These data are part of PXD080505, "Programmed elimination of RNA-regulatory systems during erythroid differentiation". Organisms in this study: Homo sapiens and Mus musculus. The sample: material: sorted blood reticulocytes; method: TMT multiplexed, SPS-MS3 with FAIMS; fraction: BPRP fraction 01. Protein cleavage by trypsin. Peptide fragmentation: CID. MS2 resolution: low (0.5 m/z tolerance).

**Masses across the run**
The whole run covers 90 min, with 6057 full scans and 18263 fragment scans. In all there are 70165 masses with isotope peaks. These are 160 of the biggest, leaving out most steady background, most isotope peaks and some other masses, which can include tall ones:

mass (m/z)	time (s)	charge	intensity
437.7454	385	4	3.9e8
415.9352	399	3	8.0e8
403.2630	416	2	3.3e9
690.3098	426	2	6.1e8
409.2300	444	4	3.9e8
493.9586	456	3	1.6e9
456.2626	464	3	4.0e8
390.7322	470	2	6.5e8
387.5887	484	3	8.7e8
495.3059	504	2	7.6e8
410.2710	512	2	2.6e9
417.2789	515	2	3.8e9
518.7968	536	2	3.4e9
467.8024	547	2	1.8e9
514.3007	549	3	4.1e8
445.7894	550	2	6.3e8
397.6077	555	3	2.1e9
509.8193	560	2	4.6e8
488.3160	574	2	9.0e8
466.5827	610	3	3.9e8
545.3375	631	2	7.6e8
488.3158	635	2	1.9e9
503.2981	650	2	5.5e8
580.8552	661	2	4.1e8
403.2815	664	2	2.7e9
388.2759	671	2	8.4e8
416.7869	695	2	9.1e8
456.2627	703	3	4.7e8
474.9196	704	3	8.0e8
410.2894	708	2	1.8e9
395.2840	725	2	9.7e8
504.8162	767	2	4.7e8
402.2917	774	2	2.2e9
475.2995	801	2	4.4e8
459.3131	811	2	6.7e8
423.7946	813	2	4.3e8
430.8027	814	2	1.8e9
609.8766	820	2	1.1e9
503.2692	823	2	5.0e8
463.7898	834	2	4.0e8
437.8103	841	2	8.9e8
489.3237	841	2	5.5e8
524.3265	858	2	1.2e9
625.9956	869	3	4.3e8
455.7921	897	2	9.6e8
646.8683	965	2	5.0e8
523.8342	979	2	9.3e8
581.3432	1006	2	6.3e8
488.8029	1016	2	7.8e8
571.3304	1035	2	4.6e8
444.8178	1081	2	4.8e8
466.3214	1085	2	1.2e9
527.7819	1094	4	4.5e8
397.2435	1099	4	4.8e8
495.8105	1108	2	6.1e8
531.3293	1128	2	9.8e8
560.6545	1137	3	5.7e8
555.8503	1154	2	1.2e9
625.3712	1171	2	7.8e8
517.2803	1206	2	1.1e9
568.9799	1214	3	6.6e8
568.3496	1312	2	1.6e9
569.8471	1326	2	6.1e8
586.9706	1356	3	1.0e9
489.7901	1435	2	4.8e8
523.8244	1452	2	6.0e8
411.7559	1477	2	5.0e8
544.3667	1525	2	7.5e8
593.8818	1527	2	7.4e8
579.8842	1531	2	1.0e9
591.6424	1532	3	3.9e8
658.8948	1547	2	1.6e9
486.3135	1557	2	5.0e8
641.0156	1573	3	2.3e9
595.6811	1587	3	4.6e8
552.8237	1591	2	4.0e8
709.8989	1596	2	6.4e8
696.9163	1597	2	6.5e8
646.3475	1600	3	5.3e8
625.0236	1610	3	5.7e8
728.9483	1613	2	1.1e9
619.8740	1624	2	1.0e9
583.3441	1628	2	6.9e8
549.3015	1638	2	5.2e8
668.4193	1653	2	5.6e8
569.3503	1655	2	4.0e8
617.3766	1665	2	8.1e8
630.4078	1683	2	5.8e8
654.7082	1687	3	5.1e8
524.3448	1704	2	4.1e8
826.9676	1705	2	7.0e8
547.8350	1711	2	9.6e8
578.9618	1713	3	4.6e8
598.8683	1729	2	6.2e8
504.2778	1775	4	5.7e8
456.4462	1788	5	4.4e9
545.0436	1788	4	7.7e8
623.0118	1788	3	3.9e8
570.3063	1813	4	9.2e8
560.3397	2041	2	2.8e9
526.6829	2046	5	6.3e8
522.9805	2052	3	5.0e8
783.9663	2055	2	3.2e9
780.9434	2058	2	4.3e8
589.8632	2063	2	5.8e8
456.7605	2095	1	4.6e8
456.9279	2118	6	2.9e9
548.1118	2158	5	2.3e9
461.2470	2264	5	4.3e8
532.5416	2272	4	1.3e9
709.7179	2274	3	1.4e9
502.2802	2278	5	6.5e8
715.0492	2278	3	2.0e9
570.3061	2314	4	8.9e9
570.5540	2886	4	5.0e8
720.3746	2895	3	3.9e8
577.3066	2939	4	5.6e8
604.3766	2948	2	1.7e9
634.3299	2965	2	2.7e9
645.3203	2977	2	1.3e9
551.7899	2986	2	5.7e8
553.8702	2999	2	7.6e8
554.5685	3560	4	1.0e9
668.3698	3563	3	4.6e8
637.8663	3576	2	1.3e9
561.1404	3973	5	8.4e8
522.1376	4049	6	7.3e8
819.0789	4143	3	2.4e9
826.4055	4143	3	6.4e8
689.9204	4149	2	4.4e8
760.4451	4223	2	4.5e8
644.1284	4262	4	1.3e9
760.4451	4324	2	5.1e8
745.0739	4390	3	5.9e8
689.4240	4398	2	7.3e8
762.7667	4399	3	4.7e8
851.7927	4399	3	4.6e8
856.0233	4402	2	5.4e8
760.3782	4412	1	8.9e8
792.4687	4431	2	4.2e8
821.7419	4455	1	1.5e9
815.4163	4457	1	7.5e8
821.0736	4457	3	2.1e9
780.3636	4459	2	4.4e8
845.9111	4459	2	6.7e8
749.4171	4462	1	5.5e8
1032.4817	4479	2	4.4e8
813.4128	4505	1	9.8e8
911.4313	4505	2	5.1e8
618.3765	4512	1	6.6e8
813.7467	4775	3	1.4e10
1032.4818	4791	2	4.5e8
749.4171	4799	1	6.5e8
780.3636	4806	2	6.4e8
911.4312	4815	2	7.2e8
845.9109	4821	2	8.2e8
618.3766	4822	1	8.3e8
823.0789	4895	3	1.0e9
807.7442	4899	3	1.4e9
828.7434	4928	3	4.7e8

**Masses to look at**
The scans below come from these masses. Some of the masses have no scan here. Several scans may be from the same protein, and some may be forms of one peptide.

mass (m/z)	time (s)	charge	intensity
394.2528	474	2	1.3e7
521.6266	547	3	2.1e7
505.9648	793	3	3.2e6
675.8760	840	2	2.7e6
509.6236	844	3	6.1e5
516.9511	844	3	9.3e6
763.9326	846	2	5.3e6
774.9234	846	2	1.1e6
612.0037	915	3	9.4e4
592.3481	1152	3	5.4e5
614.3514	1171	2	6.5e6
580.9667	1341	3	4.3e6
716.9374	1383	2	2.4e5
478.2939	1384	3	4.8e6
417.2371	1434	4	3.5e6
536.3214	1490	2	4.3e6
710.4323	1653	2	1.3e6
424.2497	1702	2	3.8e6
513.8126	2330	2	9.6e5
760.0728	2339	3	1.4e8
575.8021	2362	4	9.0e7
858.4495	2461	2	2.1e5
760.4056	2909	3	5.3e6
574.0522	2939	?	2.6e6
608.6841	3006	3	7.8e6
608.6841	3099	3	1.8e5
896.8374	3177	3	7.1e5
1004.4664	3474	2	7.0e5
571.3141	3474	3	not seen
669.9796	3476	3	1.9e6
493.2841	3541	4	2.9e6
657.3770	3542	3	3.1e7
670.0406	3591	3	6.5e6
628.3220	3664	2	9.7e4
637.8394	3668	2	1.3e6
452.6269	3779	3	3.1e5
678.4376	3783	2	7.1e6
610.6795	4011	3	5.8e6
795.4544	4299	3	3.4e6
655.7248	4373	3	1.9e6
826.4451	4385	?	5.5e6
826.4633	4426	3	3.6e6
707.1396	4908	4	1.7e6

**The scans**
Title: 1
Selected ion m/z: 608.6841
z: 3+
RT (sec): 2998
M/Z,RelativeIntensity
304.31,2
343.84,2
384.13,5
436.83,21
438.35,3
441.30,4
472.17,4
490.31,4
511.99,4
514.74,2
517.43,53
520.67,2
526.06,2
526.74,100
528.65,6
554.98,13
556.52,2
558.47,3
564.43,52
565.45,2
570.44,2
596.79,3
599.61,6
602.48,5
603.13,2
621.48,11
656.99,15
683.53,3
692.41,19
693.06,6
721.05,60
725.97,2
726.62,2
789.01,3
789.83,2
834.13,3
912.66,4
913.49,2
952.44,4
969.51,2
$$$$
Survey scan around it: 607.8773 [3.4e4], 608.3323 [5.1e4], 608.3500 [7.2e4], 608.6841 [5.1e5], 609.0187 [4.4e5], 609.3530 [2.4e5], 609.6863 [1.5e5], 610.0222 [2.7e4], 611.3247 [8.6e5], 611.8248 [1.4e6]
Peak assignments: y3 (384.13), b4(2+) (436.83), b12(3+) (526.74), b7(2+) (564.43), b8(2+) (621.48), b9(2+) (656.99), b10(2+) (692.41), b11(2+) (721.05), y10 (952.44)
Likeliest peptide: [TMT6plex]-K[TMT6plex]VADALANAAGHLD
Est. probability: 99%
Next best: none

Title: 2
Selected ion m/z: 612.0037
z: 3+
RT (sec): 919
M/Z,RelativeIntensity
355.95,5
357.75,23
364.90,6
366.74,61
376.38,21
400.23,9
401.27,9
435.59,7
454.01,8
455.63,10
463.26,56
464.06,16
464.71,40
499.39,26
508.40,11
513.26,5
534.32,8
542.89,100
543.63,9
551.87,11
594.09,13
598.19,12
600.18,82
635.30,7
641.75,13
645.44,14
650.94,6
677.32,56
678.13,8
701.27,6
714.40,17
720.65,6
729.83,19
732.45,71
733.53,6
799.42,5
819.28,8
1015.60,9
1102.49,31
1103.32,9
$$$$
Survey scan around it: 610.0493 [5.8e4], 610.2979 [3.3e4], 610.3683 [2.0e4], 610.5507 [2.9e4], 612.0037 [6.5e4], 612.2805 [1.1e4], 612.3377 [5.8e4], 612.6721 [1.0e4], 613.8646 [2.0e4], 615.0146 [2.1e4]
Peak assignments: b5(2+) (364.90), y5(2+) (366.74), y1 (376.38), b6(2+) (400.23), y7(2+) (454.01), y2 (463.26), y2 M+1 (464.06), b7(2+) (464.71), b8-H2O(2+) (499.39), b8(2+) (508.40), b3 (513.26), y3 (534.32), b9-H2O(2+) (542.89), b9(2+) (551.87), b10(2+) (600.18), y4 (635.30), b11(2+) (650.94), b12-H2O(2+) (677.32), y5-H2O (714.40), b13(2+) (729.83), y5 (732.45), y5 M+1 (733.53), b6 (799.42), y6 (819.28), b8 (1015.60), b9 (1102.49), b9 M+1 (1103.32)
Likeliest peptide: [TMT6plex]-SPVQSAESSPTASK[TMT6plex]
Est. probability: 99%
Next best: none

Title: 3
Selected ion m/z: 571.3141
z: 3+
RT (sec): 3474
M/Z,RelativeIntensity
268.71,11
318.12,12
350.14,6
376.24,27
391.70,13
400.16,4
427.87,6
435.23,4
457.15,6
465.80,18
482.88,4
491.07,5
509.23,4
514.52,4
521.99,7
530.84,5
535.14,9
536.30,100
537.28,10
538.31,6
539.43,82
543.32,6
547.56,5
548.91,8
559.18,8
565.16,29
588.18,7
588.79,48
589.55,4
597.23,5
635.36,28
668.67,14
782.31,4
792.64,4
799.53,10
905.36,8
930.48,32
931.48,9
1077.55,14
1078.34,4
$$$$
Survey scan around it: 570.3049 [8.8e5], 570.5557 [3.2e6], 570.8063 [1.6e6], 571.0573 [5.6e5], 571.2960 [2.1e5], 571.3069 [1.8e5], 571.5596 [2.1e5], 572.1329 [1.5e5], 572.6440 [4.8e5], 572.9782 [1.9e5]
Peak assignments: y2(2+) (268.71), y3(2+) (318.12), y1 (376.24), b6(2+) (400.16), b7(2+) (465.80), y7(2+) (514.52), y2 (536.30), y2 M+1 (537.28), b8(2+) (539.43), a3 (543.32), b9(2+) (588.79), y3 (635.36), b10(2+) (668.67), b6 (799.53), b7 (930.48), b7 M+1 (931.48), b8 (1077.55)
Likeliest peptide: [TMT6plex]-LVENGGMFVC[Carbamidomethyl]K[TMT6plex]
Est. probability: 99%
Next best: none

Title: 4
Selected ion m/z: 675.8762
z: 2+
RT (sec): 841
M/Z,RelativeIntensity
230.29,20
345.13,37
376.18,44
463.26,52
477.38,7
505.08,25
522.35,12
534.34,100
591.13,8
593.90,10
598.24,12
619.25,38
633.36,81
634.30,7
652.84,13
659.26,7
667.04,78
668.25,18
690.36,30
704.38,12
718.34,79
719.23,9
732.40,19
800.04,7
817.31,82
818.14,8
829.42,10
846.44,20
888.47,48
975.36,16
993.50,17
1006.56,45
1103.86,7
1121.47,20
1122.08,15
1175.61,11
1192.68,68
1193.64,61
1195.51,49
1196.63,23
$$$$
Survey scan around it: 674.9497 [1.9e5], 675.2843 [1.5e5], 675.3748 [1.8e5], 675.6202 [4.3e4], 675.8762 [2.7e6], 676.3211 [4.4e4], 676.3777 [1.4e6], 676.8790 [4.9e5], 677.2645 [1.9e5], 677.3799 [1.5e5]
Peak assignments: b1 (345.13), y1 (376.18), y2 (463.26), b2 (505.08), y3 (534.34), a3 (591.13), b3 (619.25), y4 (633.36), y4 M+1 (634.30), precursor-H2O(2+) (667.04), b4 (718.34), b4 M+1 (719.23), y5 (732.40), b5 (817.31), b5 M+1 (818.14), y6-NH3 (829.42), y6 (846.44), b6 (888.47), b7 (975.36), y7 (1006.56)
Likeliest peptide: [TMT6plex]-DC[Carbamidomethyl]NVVASK[TMT6plex]
Est. probability: 99%
Next best: none

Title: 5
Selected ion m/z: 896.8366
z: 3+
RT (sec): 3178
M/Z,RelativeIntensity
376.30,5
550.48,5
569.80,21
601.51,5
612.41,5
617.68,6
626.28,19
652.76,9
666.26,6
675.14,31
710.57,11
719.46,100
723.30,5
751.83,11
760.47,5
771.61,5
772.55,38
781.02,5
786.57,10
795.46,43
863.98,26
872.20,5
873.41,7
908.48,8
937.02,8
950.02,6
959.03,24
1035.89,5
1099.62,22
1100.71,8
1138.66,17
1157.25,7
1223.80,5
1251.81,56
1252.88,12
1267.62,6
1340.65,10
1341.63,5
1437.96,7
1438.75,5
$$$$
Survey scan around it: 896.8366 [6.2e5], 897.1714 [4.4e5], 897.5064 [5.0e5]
Peak assignments: y1 (376.30), y8(2+) (550.48), b8(2+) (569.80), b9(2+) (626.28), b10(2+) (675.14), y12-H2O(2+) (710.57), y12(2+) (719.46), b11(2+) (723.30), b12(2+) (751.83), y5 (772.55), b13-H2O(2+) (786.57), b5 or b13(2+) (795.46), y6 (873.41), b6 or b15(2+) (908.48), b16-H2O(2+) (950.02), b16(2+) (959.03), y8 (1099.62), y8 M+1 (1100.71), b8 (1138.66), a9 (1223.80), b9 (1251.81), b9 M+1 (1252.88), y11 (1340.65), y11 M+1 (1341.63), y12 (1437.96)
Likeliest peptide: [TMT6plex]-QSRPPLTELPPGSPETPGLEK[TMT6plex]
Est. probability: 99%
Next best: none

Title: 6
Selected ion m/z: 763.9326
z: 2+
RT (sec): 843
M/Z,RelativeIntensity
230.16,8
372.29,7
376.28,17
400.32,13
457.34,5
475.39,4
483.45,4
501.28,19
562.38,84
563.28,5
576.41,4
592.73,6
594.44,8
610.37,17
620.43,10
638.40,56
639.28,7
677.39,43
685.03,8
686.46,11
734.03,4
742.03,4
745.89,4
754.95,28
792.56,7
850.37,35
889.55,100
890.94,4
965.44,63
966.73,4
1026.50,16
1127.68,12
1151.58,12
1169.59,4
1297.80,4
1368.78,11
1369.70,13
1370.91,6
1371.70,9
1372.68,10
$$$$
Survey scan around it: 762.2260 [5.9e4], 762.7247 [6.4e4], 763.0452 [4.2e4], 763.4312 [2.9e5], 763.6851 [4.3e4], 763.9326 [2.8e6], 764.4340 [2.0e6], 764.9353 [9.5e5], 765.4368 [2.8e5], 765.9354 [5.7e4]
Peak assignments: a2 (372.29), y1 (376.28), b2 (400.32), y2-H2O (457.34), y2 (475.39), b3 (501.28), y3 (562.38), y3 M+1 (563.28), b9(2+) (576.41), a4 (610.37), b4-H2O (620.43), b4 (638.40), b4 M+1 (639.28), y4 (677.39), precursor-H2O(2+) (754.95), y5 (792.56), b6 (850.37), y6 (889.55), b7 (965.44), y7 (1026.50), y8 (1127.68), b9 (1151.58)
Likeliest peptide: [TMT6plex]-GLTHPDDSVK[TMT6plex]
Est. probability: 99%
Next best: none

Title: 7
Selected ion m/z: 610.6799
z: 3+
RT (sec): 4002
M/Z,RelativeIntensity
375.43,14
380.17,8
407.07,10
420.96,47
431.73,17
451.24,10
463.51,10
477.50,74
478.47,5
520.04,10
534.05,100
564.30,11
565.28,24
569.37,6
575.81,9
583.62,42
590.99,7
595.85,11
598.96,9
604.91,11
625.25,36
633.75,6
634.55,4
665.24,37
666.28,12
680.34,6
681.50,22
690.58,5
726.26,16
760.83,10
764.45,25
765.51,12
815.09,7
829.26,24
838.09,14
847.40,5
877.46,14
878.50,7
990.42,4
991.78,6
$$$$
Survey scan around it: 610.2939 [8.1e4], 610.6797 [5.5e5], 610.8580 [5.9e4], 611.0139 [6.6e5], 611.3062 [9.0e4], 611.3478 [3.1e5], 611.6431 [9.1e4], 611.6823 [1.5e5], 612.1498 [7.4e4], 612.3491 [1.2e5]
Peak assignments: y3 (380.17), b5(2+) (420.96), y4 (451.24), b6(2+) (477.50), b7(2+) (534.05), y5 (564.30), y10(2+) (575.81), b8(2+) (583.62), precursor-H2O(3+) (604.91), b9(2+) (633.75), y6 (665.24), y6 M+1 (666.28), b4 (680.34), b10-H2O(2+) (681.50), b10(2+) (690.58), b11(2+) (726.26), y7 (764.45), y7 M+1 (765.51), b13(2+) (838.09), y8 (877.46), y8 M+1 (878.50)
Likeliest peptide: [TMT6plex]-LLSHC[Carbamidomethyl]LLVTLASHH
Est. probability: 99%
Next best: none

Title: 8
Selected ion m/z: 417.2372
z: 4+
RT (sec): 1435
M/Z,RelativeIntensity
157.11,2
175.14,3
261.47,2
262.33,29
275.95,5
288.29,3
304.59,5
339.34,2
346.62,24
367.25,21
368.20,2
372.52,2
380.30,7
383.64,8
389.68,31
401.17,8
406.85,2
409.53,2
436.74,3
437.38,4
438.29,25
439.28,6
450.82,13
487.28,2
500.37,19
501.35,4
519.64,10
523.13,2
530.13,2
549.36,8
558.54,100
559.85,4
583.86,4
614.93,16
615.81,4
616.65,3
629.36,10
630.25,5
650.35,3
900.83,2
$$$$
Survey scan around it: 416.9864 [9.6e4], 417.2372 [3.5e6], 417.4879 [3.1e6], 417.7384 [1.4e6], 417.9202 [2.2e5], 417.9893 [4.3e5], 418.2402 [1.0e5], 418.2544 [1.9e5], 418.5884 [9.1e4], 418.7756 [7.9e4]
Peak assignments: y1-H2O (157.11), y1 (175.14), y2 (288.29), a1 (339.34), b7(3+) (346.62), b1 (367.25), b1 M+1 (368.20), y6(2+) or b8-H2O(3+) (383.64), b8(3+) (389.68), y3 (401.17), b2 (438.29), b6(2+) (450.82), y4 (500.37), y4 M+1 (501.35), b7(2+) (519.64), y9(2+) (558.54), b8(2+) (583.86), y10(2+) (614.93), y5 (629.36), y5 M+1 (630.25), y11(2+) (650.35)
Likeliest peptide: [TMT6plex]-HAIGYEHEVLLR
Est. probability: 99%
Next best: none

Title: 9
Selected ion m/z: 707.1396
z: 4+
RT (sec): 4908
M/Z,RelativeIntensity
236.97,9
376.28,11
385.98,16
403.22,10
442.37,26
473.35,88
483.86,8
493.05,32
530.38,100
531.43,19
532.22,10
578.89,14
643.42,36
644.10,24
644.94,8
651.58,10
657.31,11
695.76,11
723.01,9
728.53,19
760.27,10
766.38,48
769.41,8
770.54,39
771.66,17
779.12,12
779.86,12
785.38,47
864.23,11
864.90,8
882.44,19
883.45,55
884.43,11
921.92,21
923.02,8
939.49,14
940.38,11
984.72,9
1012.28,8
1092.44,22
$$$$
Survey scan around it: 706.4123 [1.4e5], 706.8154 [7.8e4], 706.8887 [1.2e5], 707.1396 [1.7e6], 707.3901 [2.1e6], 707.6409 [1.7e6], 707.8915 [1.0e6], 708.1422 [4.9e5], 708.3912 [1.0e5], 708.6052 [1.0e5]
Peak assignments: y1 (376.28), y2 (473.35), y3 (530.38), y3 M+1 (531.43), y4 (643.42), b4 (657.31), b5 (770.54), b5 M+1 (771.66), y14(2+) (864.23), b6 (883.45), b6 M+1 (884.43), b15(2+) or y15(2+) (921.92), b7 (984.72)
Likeliest peptide: [TMT6plex]-AQVEIITDGEEPAEMIQVLGPK[TMT6plex]
Est. probability: 90%
Next best: none

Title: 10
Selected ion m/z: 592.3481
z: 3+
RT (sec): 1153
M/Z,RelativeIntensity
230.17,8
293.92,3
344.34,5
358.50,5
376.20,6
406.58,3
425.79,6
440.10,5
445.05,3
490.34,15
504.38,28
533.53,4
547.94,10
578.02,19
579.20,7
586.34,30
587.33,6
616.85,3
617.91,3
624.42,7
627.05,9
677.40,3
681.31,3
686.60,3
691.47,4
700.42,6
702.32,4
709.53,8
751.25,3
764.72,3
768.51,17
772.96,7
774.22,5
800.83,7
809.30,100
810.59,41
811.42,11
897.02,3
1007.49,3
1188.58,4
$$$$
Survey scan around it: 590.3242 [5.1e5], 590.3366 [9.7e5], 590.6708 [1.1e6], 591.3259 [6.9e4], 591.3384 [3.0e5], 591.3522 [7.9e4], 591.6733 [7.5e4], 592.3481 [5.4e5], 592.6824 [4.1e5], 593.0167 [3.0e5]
Peak assignments: b4(2+) (504.38), b5(2+) (547.94), precursor-H2O(3+) (586.34), b7-H2O(2+) (617.91), y3 (624.42), b7(2+) (627.05), y4 (681.31), b8-H2O(2+) (691.47), b8(2+) (700.42), y5 (768.51), b4 (1007.49), y8 (1188.58)
Likeliest peptide: [TMT6plex]-K[TMT6plex]QYESGTFK[TMT6plex]
Est. probability: 99%
Next best: none

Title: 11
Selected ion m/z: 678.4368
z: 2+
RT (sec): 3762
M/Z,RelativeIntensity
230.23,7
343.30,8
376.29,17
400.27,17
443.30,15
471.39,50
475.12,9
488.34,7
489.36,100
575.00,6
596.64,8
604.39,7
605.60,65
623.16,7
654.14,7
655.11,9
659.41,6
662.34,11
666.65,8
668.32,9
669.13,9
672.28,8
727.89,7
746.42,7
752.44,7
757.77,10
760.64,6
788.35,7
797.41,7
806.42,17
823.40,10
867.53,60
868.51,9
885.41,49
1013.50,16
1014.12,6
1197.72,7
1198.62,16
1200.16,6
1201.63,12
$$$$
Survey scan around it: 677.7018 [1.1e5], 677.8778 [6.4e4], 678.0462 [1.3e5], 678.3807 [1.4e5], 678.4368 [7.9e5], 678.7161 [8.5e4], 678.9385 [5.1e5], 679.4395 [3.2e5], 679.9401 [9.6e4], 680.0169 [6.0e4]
Peak assignments: b1 (343.30), y1 (376.29), b2 (400.27), a3 (443.30), b3 or y2-H2O (471.39), y2 (489.36), y3 (604.39), b6 (752.44), b7 (867.53), y6 (885.41), y8 (1013.50)
Likeliest peptide: [TMT6plex]-LGAPLADIK[TMT6plex]
Est. probability: 99%
Next best: none

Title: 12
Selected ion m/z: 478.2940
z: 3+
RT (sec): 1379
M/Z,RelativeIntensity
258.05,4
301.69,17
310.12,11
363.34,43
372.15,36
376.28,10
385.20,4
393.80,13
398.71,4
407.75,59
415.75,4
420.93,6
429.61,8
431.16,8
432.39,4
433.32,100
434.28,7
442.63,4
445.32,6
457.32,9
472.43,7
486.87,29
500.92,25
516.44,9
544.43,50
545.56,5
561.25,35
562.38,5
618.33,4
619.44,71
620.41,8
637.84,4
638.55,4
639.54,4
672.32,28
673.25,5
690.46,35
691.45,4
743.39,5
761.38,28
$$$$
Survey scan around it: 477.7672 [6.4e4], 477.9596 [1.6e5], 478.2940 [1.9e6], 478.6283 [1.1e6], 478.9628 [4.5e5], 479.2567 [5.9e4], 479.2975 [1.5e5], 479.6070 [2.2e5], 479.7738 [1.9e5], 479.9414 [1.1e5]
Peak assignments: y3(2+) (310.12), b5-H2O(2+) (363.34), b5(2+) (372.15), y1 (376.28), b6(2+) (407.75), y2 (433.32), y2 M+1 (434.28), b7(2+) (500.92), y3 (619.44), y3 M+1 (620.41), b4 (672.32), b4 M+1 (673.25), y4 (690.46), y4 M+1 (691.45), b5 (743.39), y5 (761.38)
Likeliest peptide: SNIK[TMT6plex]AAWGK[TMT6plex]
Est. probability: 99%
Next best: none

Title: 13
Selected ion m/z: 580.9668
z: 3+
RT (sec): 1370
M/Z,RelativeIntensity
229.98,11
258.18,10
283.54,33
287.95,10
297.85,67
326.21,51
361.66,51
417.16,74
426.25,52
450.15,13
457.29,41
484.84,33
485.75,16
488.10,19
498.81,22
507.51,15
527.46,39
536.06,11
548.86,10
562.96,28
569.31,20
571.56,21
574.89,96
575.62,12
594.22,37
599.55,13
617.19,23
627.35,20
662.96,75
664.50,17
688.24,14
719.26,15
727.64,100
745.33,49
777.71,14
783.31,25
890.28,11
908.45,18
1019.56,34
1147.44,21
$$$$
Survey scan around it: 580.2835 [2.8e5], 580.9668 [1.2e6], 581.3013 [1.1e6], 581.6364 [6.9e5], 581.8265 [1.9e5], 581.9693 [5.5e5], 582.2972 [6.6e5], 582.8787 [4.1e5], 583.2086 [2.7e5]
Peak assignments: b4(2+) (297.85), b5(2+) (326.21), b6(2+) (361.66), y3 (417.16), b3 (457.29), y4 (488.10), b8(2+) (498.81), b9(2+) (527.46), b10(2+) (562.96), b4 (594.22), y5 (617.19), b11(2+) (627.35), b12(2+) (662.96), y6 (688.24), b13(2+) (719.26), y7 (745.33), y8 (908.45), y9 (1019.56), y11 (1147.44)
Likeliest peptide: [TMT6plex]-IGGHGAE[Dehydrated]YGAEALER
Est. probability: 80%
Next best: none

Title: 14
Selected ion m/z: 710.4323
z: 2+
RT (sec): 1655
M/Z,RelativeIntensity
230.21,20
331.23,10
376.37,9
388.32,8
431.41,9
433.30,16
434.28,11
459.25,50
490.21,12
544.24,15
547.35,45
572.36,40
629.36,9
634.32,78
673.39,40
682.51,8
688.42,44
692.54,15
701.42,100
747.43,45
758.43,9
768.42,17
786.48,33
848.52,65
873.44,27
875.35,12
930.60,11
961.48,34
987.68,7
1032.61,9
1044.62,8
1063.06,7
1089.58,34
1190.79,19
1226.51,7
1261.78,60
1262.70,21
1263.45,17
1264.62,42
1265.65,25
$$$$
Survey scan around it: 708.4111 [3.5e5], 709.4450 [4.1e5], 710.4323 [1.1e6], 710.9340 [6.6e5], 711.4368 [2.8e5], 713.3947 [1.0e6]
Peak assignments: b1 (331.23), y1 (376.37), b2 (388.32), y2 (433.30), b3 (459.25), y3 (490.21), y4 (547.35), b4 (572.36), y5 (634.32), b5 (673.39), precursor-H2O(2+) (701.42), y6 (747.43), a6 (758.43), b6-H2O (768.42), b6 (786.48), y7 (848.52), b7 (873.44), b8 (930.60), y8 (961.48), b9 (987.68), y9 (1032.61), b10 (1044.62), y10 (1089.58)
Likeliest peptide: [TMT6plex]-TGALTLSGGGK[TMT6plex]
Est. probability: 99%
Next best: none

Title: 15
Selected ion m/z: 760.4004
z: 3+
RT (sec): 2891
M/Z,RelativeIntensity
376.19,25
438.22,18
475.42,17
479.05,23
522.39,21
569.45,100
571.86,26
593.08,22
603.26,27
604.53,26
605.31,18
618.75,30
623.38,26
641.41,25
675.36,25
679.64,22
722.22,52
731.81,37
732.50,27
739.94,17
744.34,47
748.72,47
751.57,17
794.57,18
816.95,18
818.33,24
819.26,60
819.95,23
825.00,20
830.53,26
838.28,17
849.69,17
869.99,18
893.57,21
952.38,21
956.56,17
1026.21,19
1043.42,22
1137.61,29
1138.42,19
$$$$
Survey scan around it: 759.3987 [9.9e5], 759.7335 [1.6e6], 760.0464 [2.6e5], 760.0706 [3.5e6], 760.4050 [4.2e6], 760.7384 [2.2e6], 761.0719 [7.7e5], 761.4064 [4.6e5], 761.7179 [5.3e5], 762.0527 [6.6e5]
Peak assignments: y1 (376.19), b5(2+) (438.22), y2 (475.42), y7(2+) (479.05), y8(2+) (522.39), b7(2+) (569.45), y9(2+) (571.86), y3 (604.53), b8(2+) (618.75), b3-H2O (623.38), b3 (641.41), y4 (675.36), y6 (819.26), y13(2+) (819.95), b13(2+) (838.28), y14(2+) (893.57), b15(2+) (952.38), y7 (956.56), y8 (1043.42), b7 (1137.61), b7 M+1 (1138.42)
Likeliest peptide: [TMT6plex]-TYFPHFDVSHGSAQ[Deamidated]VK[TMT6plex]
Est. probability: 98%
Next best: none

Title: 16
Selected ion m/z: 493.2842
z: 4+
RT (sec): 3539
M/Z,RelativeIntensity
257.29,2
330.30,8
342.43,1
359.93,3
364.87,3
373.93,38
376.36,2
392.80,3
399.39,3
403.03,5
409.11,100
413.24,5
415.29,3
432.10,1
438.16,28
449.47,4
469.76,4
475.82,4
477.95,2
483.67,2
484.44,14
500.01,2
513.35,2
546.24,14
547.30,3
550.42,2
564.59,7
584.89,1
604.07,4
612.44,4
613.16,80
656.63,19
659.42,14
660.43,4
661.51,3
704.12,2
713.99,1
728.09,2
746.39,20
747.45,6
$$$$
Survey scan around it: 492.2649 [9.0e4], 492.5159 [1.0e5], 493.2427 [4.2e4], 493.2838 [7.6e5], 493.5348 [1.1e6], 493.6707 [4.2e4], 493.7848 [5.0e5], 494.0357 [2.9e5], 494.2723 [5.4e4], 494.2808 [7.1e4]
Peak assignments: a2 or b5(2+) (330.30), b6(2+) (373.93), y1 (376.36), y9(3+) (409.11), b3 (415.29), y10(3+) (438.16), y7(2+) (500.01), y2 (513.35), b4 (546.24), b4 M+1 (547.30), y8(2+) (564.59), y9(2+) (613.16), y10(2+) (656.63), b5 (659.42), b5 M+1 (660.43), b6 (746.39), b6 M+1 (747.45)
Likeliest peptide: [TMT6plex]-AGGMLSPETLTGIHK[TMT6plex]
Est. probability: 99%
Next best: none

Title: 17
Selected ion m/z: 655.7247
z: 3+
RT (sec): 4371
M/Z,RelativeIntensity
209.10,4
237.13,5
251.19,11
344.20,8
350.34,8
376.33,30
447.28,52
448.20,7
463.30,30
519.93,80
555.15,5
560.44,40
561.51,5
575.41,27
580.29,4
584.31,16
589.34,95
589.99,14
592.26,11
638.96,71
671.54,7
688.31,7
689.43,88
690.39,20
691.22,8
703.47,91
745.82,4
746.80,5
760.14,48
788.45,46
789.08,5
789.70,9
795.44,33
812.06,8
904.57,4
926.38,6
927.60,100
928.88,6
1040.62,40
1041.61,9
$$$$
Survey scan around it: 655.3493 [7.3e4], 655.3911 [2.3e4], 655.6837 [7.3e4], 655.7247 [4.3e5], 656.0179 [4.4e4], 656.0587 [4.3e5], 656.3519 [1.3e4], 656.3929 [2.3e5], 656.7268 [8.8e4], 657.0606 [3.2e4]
Peak assignments: y1 (376.33), y2 (447.28), y2 M+1 (448.20), y6(2+) (463.30), y7(2+) (519.93), y3 (560.44), y3 M+1 (561.51), b8-H2O(2+) (580.29), b3 (584.31), b8(2+) (589.34), b9(2+) (638.96), y4-H2O (671.54), y4 (689.43), y4 M+1 (690.39), b10(2+) (703.47), b11(2+) (760.14), y5 (788.45), b12(2+) (795.44), y12(2+) (812.06), b6 (927.60), b7 (1040.62), b7 M+1 (1041.61)
Likeliest peptide: [TMT6plex]-ILQPMDIHVELAK[TMT6plex]
Est. probability: 99%
Next best: none

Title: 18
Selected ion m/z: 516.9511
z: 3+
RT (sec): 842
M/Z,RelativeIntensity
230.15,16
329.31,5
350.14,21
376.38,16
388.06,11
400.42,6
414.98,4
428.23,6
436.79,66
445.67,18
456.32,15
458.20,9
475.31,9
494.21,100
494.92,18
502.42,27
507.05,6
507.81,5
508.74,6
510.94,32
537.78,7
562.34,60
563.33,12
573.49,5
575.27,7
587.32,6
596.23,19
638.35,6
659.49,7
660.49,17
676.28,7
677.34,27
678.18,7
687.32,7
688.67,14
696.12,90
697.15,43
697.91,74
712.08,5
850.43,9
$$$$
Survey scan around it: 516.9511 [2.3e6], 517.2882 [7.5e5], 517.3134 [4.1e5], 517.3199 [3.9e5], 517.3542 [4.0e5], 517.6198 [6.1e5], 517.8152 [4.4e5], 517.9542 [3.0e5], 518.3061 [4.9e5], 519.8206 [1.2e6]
Against scan 6, this peptide measures about 21.98 Da heavier. Recurring here: that scan's b2, b4, y1, y2, y3 and y4. Shifted by that mass, divided by the ion's charge: scan 6's b9(2+) to 587.32.
Peak assignments: y1 (376.38), b2 (400.42), b6(2+) (436.79), y6(2+) (456.32), y2-NH3 (458.20), y2 (475.31), b7(2+) (494.21), precursor-H2O(3+) (510.94), b8(2+) (537.78), y3 (562.34), y3 M+1 (563.33), y8(2+) (575.27), b9(2+) (587.32), b4 (638.35), y4-H2O (659.49), y4-NH3 (660.49), y4 (677.34), y4 M+1 (678.18)
Likeliest peptide: [TMT6plex]-GLTHPDDSVK[TMT6plex] and a sodium ion in place of a proton (+21.982 Da), position not fixed by the fragments
Est. probability: 90%
Next best: none

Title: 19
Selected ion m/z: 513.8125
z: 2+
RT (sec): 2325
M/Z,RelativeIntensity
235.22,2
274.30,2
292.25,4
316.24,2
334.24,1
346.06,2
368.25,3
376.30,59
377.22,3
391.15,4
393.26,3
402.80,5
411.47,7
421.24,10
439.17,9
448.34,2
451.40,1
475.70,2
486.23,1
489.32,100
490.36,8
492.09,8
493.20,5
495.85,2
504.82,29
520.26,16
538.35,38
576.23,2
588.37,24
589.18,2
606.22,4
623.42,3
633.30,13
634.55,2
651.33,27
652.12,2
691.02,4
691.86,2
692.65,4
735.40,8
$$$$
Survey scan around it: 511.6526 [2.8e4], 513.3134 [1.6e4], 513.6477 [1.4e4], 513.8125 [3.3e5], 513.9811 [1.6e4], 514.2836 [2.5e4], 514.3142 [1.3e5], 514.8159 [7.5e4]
Peak assignments: b3 (292.25), y4(2+) (368.25), y1 (376.30), y1 M+1 (377.22), b4-H2O (421.24), b4 (439.17), y2 (489.32), y2 M+1 (490.36), precursor-H2O(2+) (504.82), b5-H2O (520.26), b5 (538.35), y3 (588.37), y3 M+1 (589.18), a6 (623.42), b6-H2O (633.30), b6 (651.33), y4 (735.40)
Likeliest peptide: FGSFVLK[TMT6plex]
Est. probability: 99%
Next best: none

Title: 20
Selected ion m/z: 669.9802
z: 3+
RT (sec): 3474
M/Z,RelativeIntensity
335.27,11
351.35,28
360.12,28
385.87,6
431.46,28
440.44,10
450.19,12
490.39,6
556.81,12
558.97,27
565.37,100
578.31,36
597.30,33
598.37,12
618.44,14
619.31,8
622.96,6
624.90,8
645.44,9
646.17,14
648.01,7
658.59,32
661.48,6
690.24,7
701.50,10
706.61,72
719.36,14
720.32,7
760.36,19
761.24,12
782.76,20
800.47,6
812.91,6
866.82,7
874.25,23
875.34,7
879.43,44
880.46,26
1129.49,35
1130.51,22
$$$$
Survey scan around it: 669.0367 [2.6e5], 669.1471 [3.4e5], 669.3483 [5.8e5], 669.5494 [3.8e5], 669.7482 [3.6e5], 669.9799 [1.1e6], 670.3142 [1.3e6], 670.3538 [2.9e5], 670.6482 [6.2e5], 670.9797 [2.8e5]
Peak assignments: y2 (335.27), b5(2+) (440.44), y3 (450.19), b2 (490.39), b8-H2O(2+) (558.97), y9(2+) (565.37), y4 (597.30), y4 M+1 (598.37), b3 (618.44), b9(2+) (624.90), y10(2+) (645.44), b4-H2O (701.50), b10(2+) (706.61), b4 (719.36), b4 M+1 (720.32), y5 (760.36), y5 M+1 (761.24), y6 (874.25), y6 M+1 (875.34), b5 (879.43), b5 M+1 (880.46), y9 (1129.49), y9 M+1 (1130.51)
Likeliest peptide: [TMT6plex]-IFQTC[Carbamidomethyl]PSANYFDC[Carbamidomethyl]R
Est. probability: 99%
Next best: none

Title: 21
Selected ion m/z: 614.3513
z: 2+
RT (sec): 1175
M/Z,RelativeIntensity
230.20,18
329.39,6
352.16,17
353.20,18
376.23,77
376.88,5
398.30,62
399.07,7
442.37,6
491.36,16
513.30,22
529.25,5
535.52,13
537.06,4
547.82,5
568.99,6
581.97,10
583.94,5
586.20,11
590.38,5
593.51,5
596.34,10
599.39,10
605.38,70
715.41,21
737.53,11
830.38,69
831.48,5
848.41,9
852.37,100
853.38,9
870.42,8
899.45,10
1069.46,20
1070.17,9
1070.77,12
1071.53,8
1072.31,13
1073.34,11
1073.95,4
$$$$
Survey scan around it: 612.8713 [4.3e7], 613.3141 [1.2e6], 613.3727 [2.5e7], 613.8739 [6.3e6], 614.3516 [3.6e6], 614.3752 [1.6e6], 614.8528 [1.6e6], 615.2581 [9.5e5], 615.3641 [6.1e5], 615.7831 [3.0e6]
Peak assignments: b1 (329.39), y1 (376.23), b2 (442.37), y2 (513.30), b3 (529.25), b4 (586.20), precursor-H2O(2+) (605.38), b5 (715.41), b6 (852.37), b6 M+1 (853.38), y6 (899.45)
Likeliest peptide: [TMT6plex]-VLSGEDK[TMT6plex], carrying a sodium ion in place of a proton (+21.982 Da) at an undetermined site
Est. probability: 90%
Next best: none

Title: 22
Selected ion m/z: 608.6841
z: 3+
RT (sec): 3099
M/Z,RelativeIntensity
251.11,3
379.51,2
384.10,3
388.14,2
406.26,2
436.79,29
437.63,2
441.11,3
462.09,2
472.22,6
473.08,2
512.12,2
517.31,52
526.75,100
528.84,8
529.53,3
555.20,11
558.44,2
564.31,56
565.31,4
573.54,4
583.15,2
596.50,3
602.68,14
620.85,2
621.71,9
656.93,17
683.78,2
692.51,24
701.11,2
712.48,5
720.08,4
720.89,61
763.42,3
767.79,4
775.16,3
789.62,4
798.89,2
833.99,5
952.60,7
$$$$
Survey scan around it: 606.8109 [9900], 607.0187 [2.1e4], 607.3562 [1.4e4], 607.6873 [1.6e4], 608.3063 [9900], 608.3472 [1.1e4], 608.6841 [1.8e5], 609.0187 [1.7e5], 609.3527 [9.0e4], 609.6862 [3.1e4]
Same precursor as scan 1, but 2 min later. The peaks in common include scan 1's b7(2+), b8(2+), b9(2+), b10(2+), b11(2+), b12(3+), y3 and y10.
Peak assignments: y3 (384.10), b4(2+) (436.79), b5(2+) (472.22), y5 (512.12), b12(3+) (526.75), b6(2+) (528.84), b7-H2O(2+) (555.20), b7(2+) (564.31), precursor-H2O(3+) (602.68), b8(2+) (621.71), b9(2+) (656.93), b10(2+) (692.51), b11(2+) (720.89), b12(2+) (789.62), y10 (952.60)
Likeliest peptide: [TMT6plex]-K[TMT6plex]VADALANAAGHLD
Est. probability: 99%
Next best: none

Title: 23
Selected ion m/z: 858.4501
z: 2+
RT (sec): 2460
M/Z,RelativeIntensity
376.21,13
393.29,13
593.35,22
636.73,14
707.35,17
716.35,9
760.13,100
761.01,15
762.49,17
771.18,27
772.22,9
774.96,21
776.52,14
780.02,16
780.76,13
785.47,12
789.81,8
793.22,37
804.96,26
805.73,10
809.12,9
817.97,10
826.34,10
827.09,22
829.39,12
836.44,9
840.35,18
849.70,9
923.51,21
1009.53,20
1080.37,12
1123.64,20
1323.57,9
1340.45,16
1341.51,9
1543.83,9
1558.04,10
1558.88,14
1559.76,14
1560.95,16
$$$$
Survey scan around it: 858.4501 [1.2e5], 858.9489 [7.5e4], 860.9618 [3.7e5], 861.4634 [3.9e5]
Peak assignments: y1 (376.21), b1 (393.29), b3 (593.35), y4 (707.35), b5 (793.22), y5 (836.44), precursor-H2O(2+) (849.70), y6 (923.51), b7 (1009.53), b8 (1080.37), y8 (1123.64), y10 (1323.57), b10 (1340.45), b10 M+1 (1341.51)
Likeliest peptide: [TMT6plex]-YAESLSEAMEK[TMT6plex]
Est. probability: 99%
Next best: none

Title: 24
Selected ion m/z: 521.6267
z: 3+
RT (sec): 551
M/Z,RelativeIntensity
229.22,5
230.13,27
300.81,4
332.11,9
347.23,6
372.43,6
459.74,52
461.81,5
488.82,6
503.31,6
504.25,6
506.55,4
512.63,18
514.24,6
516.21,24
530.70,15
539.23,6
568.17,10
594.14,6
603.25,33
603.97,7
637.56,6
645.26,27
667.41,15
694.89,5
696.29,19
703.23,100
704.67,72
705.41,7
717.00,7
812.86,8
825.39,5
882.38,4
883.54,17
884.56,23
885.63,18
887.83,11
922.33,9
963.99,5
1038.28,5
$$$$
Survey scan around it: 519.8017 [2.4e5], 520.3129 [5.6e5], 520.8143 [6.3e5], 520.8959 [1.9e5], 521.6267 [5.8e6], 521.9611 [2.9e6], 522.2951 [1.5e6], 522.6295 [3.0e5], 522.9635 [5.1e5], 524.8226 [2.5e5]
Peak assignments: b7(2+) (461.81), b3 (516.21), b8(2+) (530.70), y8(2+) (568.17), b9(2+) (594.14), b4 (667.41), b7 (922.33)
Likeliest peptide: [TMT6plex]-AQSELAAHQK[TMT6plex] with a sodium ion in place of a proton (+21.982 Da) (unlocalised)
Est. probability: 40%
Next best: none

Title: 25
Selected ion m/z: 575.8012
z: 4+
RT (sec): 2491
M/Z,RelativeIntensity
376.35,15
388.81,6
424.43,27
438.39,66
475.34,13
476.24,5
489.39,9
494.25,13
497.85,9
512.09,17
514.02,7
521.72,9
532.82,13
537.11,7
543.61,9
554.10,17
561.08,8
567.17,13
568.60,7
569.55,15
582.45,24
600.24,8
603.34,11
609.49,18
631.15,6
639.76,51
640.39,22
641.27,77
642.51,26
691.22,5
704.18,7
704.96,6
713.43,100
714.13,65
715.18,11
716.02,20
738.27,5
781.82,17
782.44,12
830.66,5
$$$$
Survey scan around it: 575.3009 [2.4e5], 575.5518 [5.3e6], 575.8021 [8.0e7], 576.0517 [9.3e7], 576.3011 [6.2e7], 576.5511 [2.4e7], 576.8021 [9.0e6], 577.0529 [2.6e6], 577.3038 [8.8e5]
Peak assignments: no ion series assigned
Likeliest peptide: not identified

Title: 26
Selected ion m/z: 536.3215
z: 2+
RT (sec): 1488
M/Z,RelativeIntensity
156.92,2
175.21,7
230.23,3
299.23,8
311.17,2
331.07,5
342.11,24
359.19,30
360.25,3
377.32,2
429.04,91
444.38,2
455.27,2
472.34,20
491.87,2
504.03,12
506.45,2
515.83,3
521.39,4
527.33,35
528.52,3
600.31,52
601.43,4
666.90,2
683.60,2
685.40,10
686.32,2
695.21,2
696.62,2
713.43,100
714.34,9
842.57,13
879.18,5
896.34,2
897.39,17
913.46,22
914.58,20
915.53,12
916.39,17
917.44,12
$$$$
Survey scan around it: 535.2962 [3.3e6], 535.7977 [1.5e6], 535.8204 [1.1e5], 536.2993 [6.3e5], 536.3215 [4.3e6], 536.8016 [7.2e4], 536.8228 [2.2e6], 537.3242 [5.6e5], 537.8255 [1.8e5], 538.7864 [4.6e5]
Peak assignments: y1 (175.21), a1 (331.07), y3-NH3 (342.11), y3 or b1 (359.19), a2 (444.38), b2 or y4 (472.34), precursor-H2O(2+) (527.33), y5 or b3 (600.31), a4 (685.40), y6 (713.43), y6 M+1 (714.34), b6 (897.39)
Likeliest peptide: [TMT6plex]-EIQIPSR
Est. probability: 95%
Next best: none

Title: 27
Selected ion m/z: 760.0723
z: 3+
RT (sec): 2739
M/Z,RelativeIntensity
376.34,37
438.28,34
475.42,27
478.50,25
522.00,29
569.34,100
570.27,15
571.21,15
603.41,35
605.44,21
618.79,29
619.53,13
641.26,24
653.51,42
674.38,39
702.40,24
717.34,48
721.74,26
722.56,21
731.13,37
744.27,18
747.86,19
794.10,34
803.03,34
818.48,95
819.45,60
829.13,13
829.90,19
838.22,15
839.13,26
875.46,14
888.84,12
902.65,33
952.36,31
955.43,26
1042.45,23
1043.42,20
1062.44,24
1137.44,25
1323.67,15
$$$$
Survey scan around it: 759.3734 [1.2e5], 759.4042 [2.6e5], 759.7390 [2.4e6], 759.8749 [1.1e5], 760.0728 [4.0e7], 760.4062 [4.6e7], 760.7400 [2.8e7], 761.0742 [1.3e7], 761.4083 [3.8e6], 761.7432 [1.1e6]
Against scan 15, this peptide measures about 0.98 Da lighter. Recurring here: scan 15's b7, b7(2+), b8(2+), b13(2+), b15(2+), y1, y2 and y8(2+).
Peak assignments: y1 (376.34), b5(2+) (438.28), y2 (475.42), y7(2+) (478.50), y8(2+) (522.00), b7(2+) (569.34), y3 (603.41), b8(2+) (618.79), b3 (641.26), b9-H2O(2+) (653.51), y4 (674.38), y11(2+) (702.40), b10-H2O(2+) (721.74), b10(2+) (731.13), b12-H2O(2+) (794.10), b12(2+) (803.03), y6 (818.48), b13(2+) (838.22), b5 (875.46), b14(2+) (902.65), b15(2+) (952.36), y7 (955.43), y8 (1042.45), b7 (1137.44), b9 (1323.67)
Likeliest peptide: [TMT6plex]-TYFPHFDVSHGSAQVK[TMT6plex]
Est. probability: 99%
Next best: none

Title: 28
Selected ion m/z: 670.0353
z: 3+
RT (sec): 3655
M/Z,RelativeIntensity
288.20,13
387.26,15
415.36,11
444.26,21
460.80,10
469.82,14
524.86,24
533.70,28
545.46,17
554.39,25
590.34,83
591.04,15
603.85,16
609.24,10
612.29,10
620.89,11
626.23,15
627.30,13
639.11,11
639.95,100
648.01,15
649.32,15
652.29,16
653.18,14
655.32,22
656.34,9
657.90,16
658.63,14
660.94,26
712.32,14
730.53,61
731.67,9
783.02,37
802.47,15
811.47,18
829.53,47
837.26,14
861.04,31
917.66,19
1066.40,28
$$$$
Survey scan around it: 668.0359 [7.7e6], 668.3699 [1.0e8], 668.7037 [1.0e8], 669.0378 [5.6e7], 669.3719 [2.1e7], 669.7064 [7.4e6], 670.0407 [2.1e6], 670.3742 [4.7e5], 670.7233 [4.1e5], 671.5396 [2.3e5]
Peak assignments: y2 (288.20), y3 (387.26), y8(2+) (415.36), y4 (444.26), y5 (545.46), b8(2+) (590.34), b3 (609.24), b9(2+) (639.95), y6-H2O (655.32), y6-H2O M+1 (656.34), y7 (730.53), y7 M+1 (731.67), b12(2+) (783.02), b13-H2O(2+) (802.47), b13(2+) or y8-H2O (811.47), y8 (829.53), b5 (837.26), b14(2+) (861.04), b15(2+) (917.66), b7 (1066.40)
Likeliest peptide: [TMT6plex]-DTYLDTQIVGQTGVIR
Est. probability: 99%
Next best: none

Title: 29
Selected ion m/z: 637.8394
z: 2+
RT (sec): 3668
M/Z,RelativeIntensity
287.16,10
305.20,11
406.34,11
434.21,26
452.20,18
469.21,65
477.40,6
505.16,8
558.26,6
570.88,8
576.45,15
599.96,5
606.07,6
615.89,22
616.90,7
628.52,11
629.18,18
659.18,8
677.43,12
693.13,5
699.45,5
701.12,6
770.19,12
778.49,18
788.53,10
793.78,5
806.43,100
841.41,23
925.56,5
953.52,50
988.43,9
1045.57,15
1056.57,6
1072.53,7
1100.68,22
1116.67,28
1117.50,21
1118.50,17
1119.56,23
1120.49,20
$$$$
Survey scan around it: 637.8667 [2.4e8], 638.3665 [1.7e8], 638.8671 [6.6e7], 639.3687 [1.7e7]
Peak assignments: b1 (287.16), y2-NH3 (305.20), a2 (406.34), b2 (434.21), y3-NH3 (452.20), y3 (469.21), a3 (477.40), b3 (505.16), b4-H2O (558.26), b4 (576.45), b5 (677.43), y5 (699.45), b6 (806.43), y7 (841.41), a7 (925.56), b7 (953.52), y8 (988.43), a8 (1072.53), b8 (1100.68)
Likeliest peptide: [TMT6plex]-GFAATEFFR
Est. probability: 99%
Next best: none

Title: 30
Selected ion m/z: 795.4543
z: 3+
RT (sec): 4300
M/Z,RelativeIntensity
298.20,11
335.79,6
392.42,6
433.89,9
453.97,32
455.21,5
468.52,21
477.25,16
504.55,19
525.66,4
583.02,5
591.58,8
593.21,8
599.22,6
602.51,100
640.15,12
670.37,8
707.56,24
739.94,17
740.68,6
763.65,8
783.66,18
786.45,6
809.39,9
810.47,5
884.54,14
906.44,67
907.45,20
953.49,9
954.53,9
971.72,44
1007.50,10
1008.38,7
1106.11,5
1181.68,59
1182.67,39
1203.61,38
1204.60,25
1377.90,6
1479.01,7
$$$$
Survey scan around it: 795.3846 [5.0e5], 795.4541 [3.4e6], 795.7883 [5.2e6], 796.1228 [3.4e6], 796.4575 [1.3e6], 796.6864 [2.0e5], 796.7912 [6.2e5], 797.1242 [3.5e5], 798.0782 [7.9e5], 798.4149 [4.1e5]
Peak assignments: b4(2+) (335.79), b5(2+) (392.42), y8(2+) (453.97), y9(2+) (504.55), b9(2+) (591.58), y11-H2O(2+) (593.21), y5 (599.22), y11(2+) (602.51), b10(2+) (640.15), b4 (670.37), y13(2+) (707.56), b12(2+) (739.94), b5 (783.66), y7 (809.39), y7 M+1 (810.47), b6 (884.54), y8 (906.44), y8 M+1 (907.45), b7-H2O (953.49), b7-NH3 (954.53), b7 (971.72), y9 (1007.50), y9 M+1 (1008.38), b19(2+) (1106.11), b9 (1181.68), b9 M+1 (1182.67), y11 (1203.61), y11 M+1 (1204.60), b11 (1377.90), b12 (1479.01)
Likeliest peptide: [TMT6plex]-IQQALTSPLPVTPPLEGTHR
Est. probability: 99%
Next best: none

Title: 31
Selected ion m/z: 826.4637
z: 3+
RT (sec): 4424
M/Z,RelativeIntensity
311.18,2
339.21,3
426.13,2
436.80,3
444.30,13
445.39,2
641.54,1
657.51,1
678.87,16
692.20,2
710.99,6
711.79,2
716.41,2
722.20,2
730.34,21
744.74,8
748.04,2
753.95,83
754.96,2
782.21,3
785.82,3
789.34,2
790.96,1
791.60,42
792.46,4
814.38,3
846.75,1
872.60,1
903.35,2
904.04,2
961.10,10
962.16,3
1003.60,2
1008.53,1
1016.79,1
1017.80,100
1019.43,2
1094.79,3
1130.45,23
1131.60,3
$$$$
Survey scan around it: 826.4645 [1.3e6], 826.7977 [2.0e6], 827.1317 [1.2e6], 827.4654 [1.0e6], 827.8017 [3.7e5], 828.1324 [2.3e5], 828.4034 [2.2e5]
Peak assignments: b4(2+) (436.80), y5 (444.30), y5 M+1 (445.39), b16(3+) (678.87), b18(3+) (730.34), b19(3+) (753.95), b20(3+) (791.60), b15(2+) (961.10), b16(2+) (1017.80), y10-H2O (1019.43), b19(2+) (1130.45)
Likeliest peptide: [TMT6plex]-K[TMT6plex]VADALANAAGHLDDLPGALS
Est. probability: 90%
Next best: none

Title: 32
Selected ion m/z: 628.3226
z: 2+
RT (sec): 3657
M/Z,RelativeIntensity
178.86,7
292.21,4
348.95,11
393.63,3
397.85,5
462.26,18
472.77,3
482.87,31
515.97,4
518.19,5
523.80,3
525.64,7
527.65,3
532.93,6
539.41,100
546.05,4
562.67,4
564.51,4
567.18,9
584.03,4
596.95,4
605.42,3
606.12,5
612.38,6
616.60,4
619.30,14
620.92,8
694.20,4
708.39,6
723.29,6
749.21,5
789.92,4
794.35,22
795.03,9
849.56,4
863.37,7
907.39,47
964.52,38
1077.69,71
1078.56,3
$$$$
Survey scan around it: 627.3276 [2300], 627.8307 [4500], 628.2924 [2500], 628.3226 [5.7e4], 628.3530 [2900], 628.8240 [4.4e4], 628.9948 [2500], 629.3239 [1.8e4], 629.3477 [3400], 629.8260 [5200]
Peak assignments: y1 (178.86), y2 (292.21), y3 (348.95), y4 (462.26), precursor-H2O(2+) (619.30), b5 (723.29), b6 (794.35), y9 (863.37), b7 (907.39), b8 (964.52), b9 (1077.69), b9 M+1 (1078.56)
Likeliest peptide: [TMT6plex]-YGAAMALGIC[Carbamidomethyl]
Est. probability: 99%
Next best: none

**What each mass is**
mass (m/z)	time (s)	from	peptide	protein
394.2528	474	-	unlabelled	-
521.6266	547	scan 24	[TMT6plex]-AQSELAAHQK[TMT6plex], carrying a sodium ion in place of a proton (+21.982 Da) at an undetermined site (only a guess)	Psma1, if the peptide is right
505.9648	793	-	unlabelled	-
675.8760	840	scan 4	[TMT6plex]-DC[Carbamidomethyl]NVVASK[TMT6plex]	Bltp3a
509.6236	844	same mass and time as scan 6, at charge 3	[TMT6plex]-GLTHPDDSVK[TMT6plex]	Psmd5
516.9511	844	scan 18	[TMT6plex]-GLTHPDDSVK[TMT6plex] with a sodium ion in place of a proton (+21.982 Da) (unlocalised)	Psmd5
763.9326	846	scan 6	[TMT6plex]-GLTHPDDSVK[TMT6plex]	Psmd5
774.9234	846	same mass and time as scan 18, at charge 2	[TMT6plex]-GLTHPDDSVK[TMT6plex] with a sodium ion in place of a proton (+21.982 Da); the site is not settled	Psmd5
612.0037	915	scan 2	[TMT6plex]-SPVQSAESSPTASK[TMT6plex]	Tex2
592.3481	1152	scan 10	[TMT6plex]-K[TMT6plex]QYESGTFK[TMT6plex]	Umps
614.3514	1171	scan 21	[TMT6plex]-VLSGEDK[TMT6plex] + a sodium ion in place of a proton (+21.982 Da) (site open)	Hba (or a close relative)
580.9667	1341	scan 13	[TMT6plex]-IGGHGAE[Dehydrated]YGAEALER (uncertain)	Hba (or a close relative), if the peptide is right
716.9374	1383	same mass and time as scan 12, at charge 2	SNIK[TMT6plex]AAWGK[TMT6plex]	Hba (or a close relative)
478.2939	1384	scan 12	SNIK[TMT6plex]AAWGK[TMT6plex]	Hba (or a close relative)
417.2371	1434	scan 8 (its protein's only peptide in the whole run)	[TMT6plex]-HAIGYEHEVLLR	Cdin1 (rests on one peptide)
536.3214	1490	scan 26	[TMT6plex]-EIQIPSR	Vps13c
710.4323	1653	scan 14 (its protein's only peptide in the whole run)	[TMT6plex]-TGALTLSGGGK[TMT6plex]	Spn (rests on one peptide)
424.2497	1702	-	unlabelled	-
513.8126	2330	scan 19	FGSFVLK[TMT6plex]	Umps
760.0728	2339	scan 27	[TMT6plex]-TYFPHFDVSHGSAQVK[TMT6plex]	Hba (or a close relative)
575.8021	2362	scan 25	unlabelled	-
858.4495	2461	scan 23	[TMT6plex]-YAESLSEAMEK[TMT6plex]	Bltp3a
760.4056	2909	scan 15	[TMT6plex]-TYFPHFDVSHGSAQ[Deamidated]VK[TMT6plex]	Hba (or a close relative)
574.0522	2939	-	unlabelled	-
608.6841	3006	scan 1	[TMT6plex]-K[TMT6plex]VADALANAAGHLD	a variant or close relative of Hba
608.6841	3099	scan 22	[TMT6plex]-K[TMT6plex]VADALANAAGHLD	a variant or close relative of Hba
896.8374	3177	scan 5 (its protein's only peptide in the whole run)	[TMT6plex]-QSRPPLTELPPGSPETPGLEK[TMT6plex]	Ripk3 (rests on one peptide)
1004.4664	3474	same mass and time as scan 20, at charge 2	[TMT6plex]-IFQTC[Carbamidomethyl]PSANYFDC[Carbamidomethyl]R	Psma1
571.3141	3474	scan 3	[TMT6plex]-LVENGGMFVC[Carbamidomethyl]K[TMT6plex]	Supt5h
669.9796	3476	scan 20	[TMT6plex]-IFQTC[Carbamidomethyl]PSANYFDC[Carbamidomethyl]R	Psma1
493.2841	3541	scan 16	[TMT6plex]-AGGMLSPETLTGIHK[TMT6plex]	Ifi47
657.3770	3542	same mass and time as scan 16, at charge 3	[TMT6plex]-AGGMLSPETLTGIHK[TMT6plex]	Ifi47
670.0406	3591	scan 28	[TMT6plex]-DTYLDTQIVGQTGVIR	Supt5h
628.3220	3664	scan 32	[TMT6plex]-YGAAMALGIC[Carbamidomethyl]	Psmd1
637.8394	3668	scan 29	[TMT6plex]-GFAATEFFR	Bltp3a
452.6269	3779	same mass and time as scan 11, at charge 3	[TMT6plex]-LGAPLADIK[TMT6plex]	Ifi47
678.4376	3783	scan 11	[TMT6plex]-LGAPLADIK[TMT6plex]	Ifi47
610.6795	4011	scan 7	[TMT6plex]-LLSHC[Carbamidomethyl]LLVTLASHH	Hba (or a close relative)
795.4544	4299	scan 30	[TMT6plex]-IQQALTSPLPVTPPLEGTHR	Phactr4
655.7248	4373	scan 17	[TMT6plex]-ILQPMDIHVELAK[TMT6plex]	Vps13c
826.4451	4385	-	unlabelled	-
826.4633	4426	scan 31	[TMT6plex]-K[TMT6plex]VADALANAAGHLDDLPGALS	a variant or close relative of Hba
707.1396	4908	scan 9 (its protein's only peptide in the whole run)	[TMT6plex]-AQVEIITDGEEPAEMIQVLGPK[TMT6plex]	Capg (rests on one peptide)

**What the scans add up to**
- Scans 1, 7, 12, 15, 21, 22, 27 and 31: 6 peptides of Hemoglobin subunit alpha (Hba, P01942) or of its close relatives. Scan 13 may belong here too.
- Scans 3 and 28: 2 peptides of Transcription elongation factor SPT5 (Supt5h, O55201). These scans cover residues 627-637 and 984-999 of its 1082 residues.
- Scans 4, 23 and 29: 3 peptides of MKIAA4127 protein (Bltp3a, Q570Z6). These scans cover residues 307-314, 337-347 and 716-724 of its 1510 residues.
- Scans 10 and 19: 2 peptides of Uridine 5'-monophosphate synthase (Umps, P13439). These scans cover residues 23-29 and 324-332 of its 481 residues.
- Scans 11 and 16: 2 peptides of GTP-binding protein (Ifi47, Q61635). These scans cover residues 35-49 and 339-347 of its 420 residues.
- Scans 17 and 26: 2 peptides of Intermembrane lipid transfer protein VPS13C (Vps13c, Q8BX70). These scans cover residues 779-791 and 2073-2079 of its 3748 residues.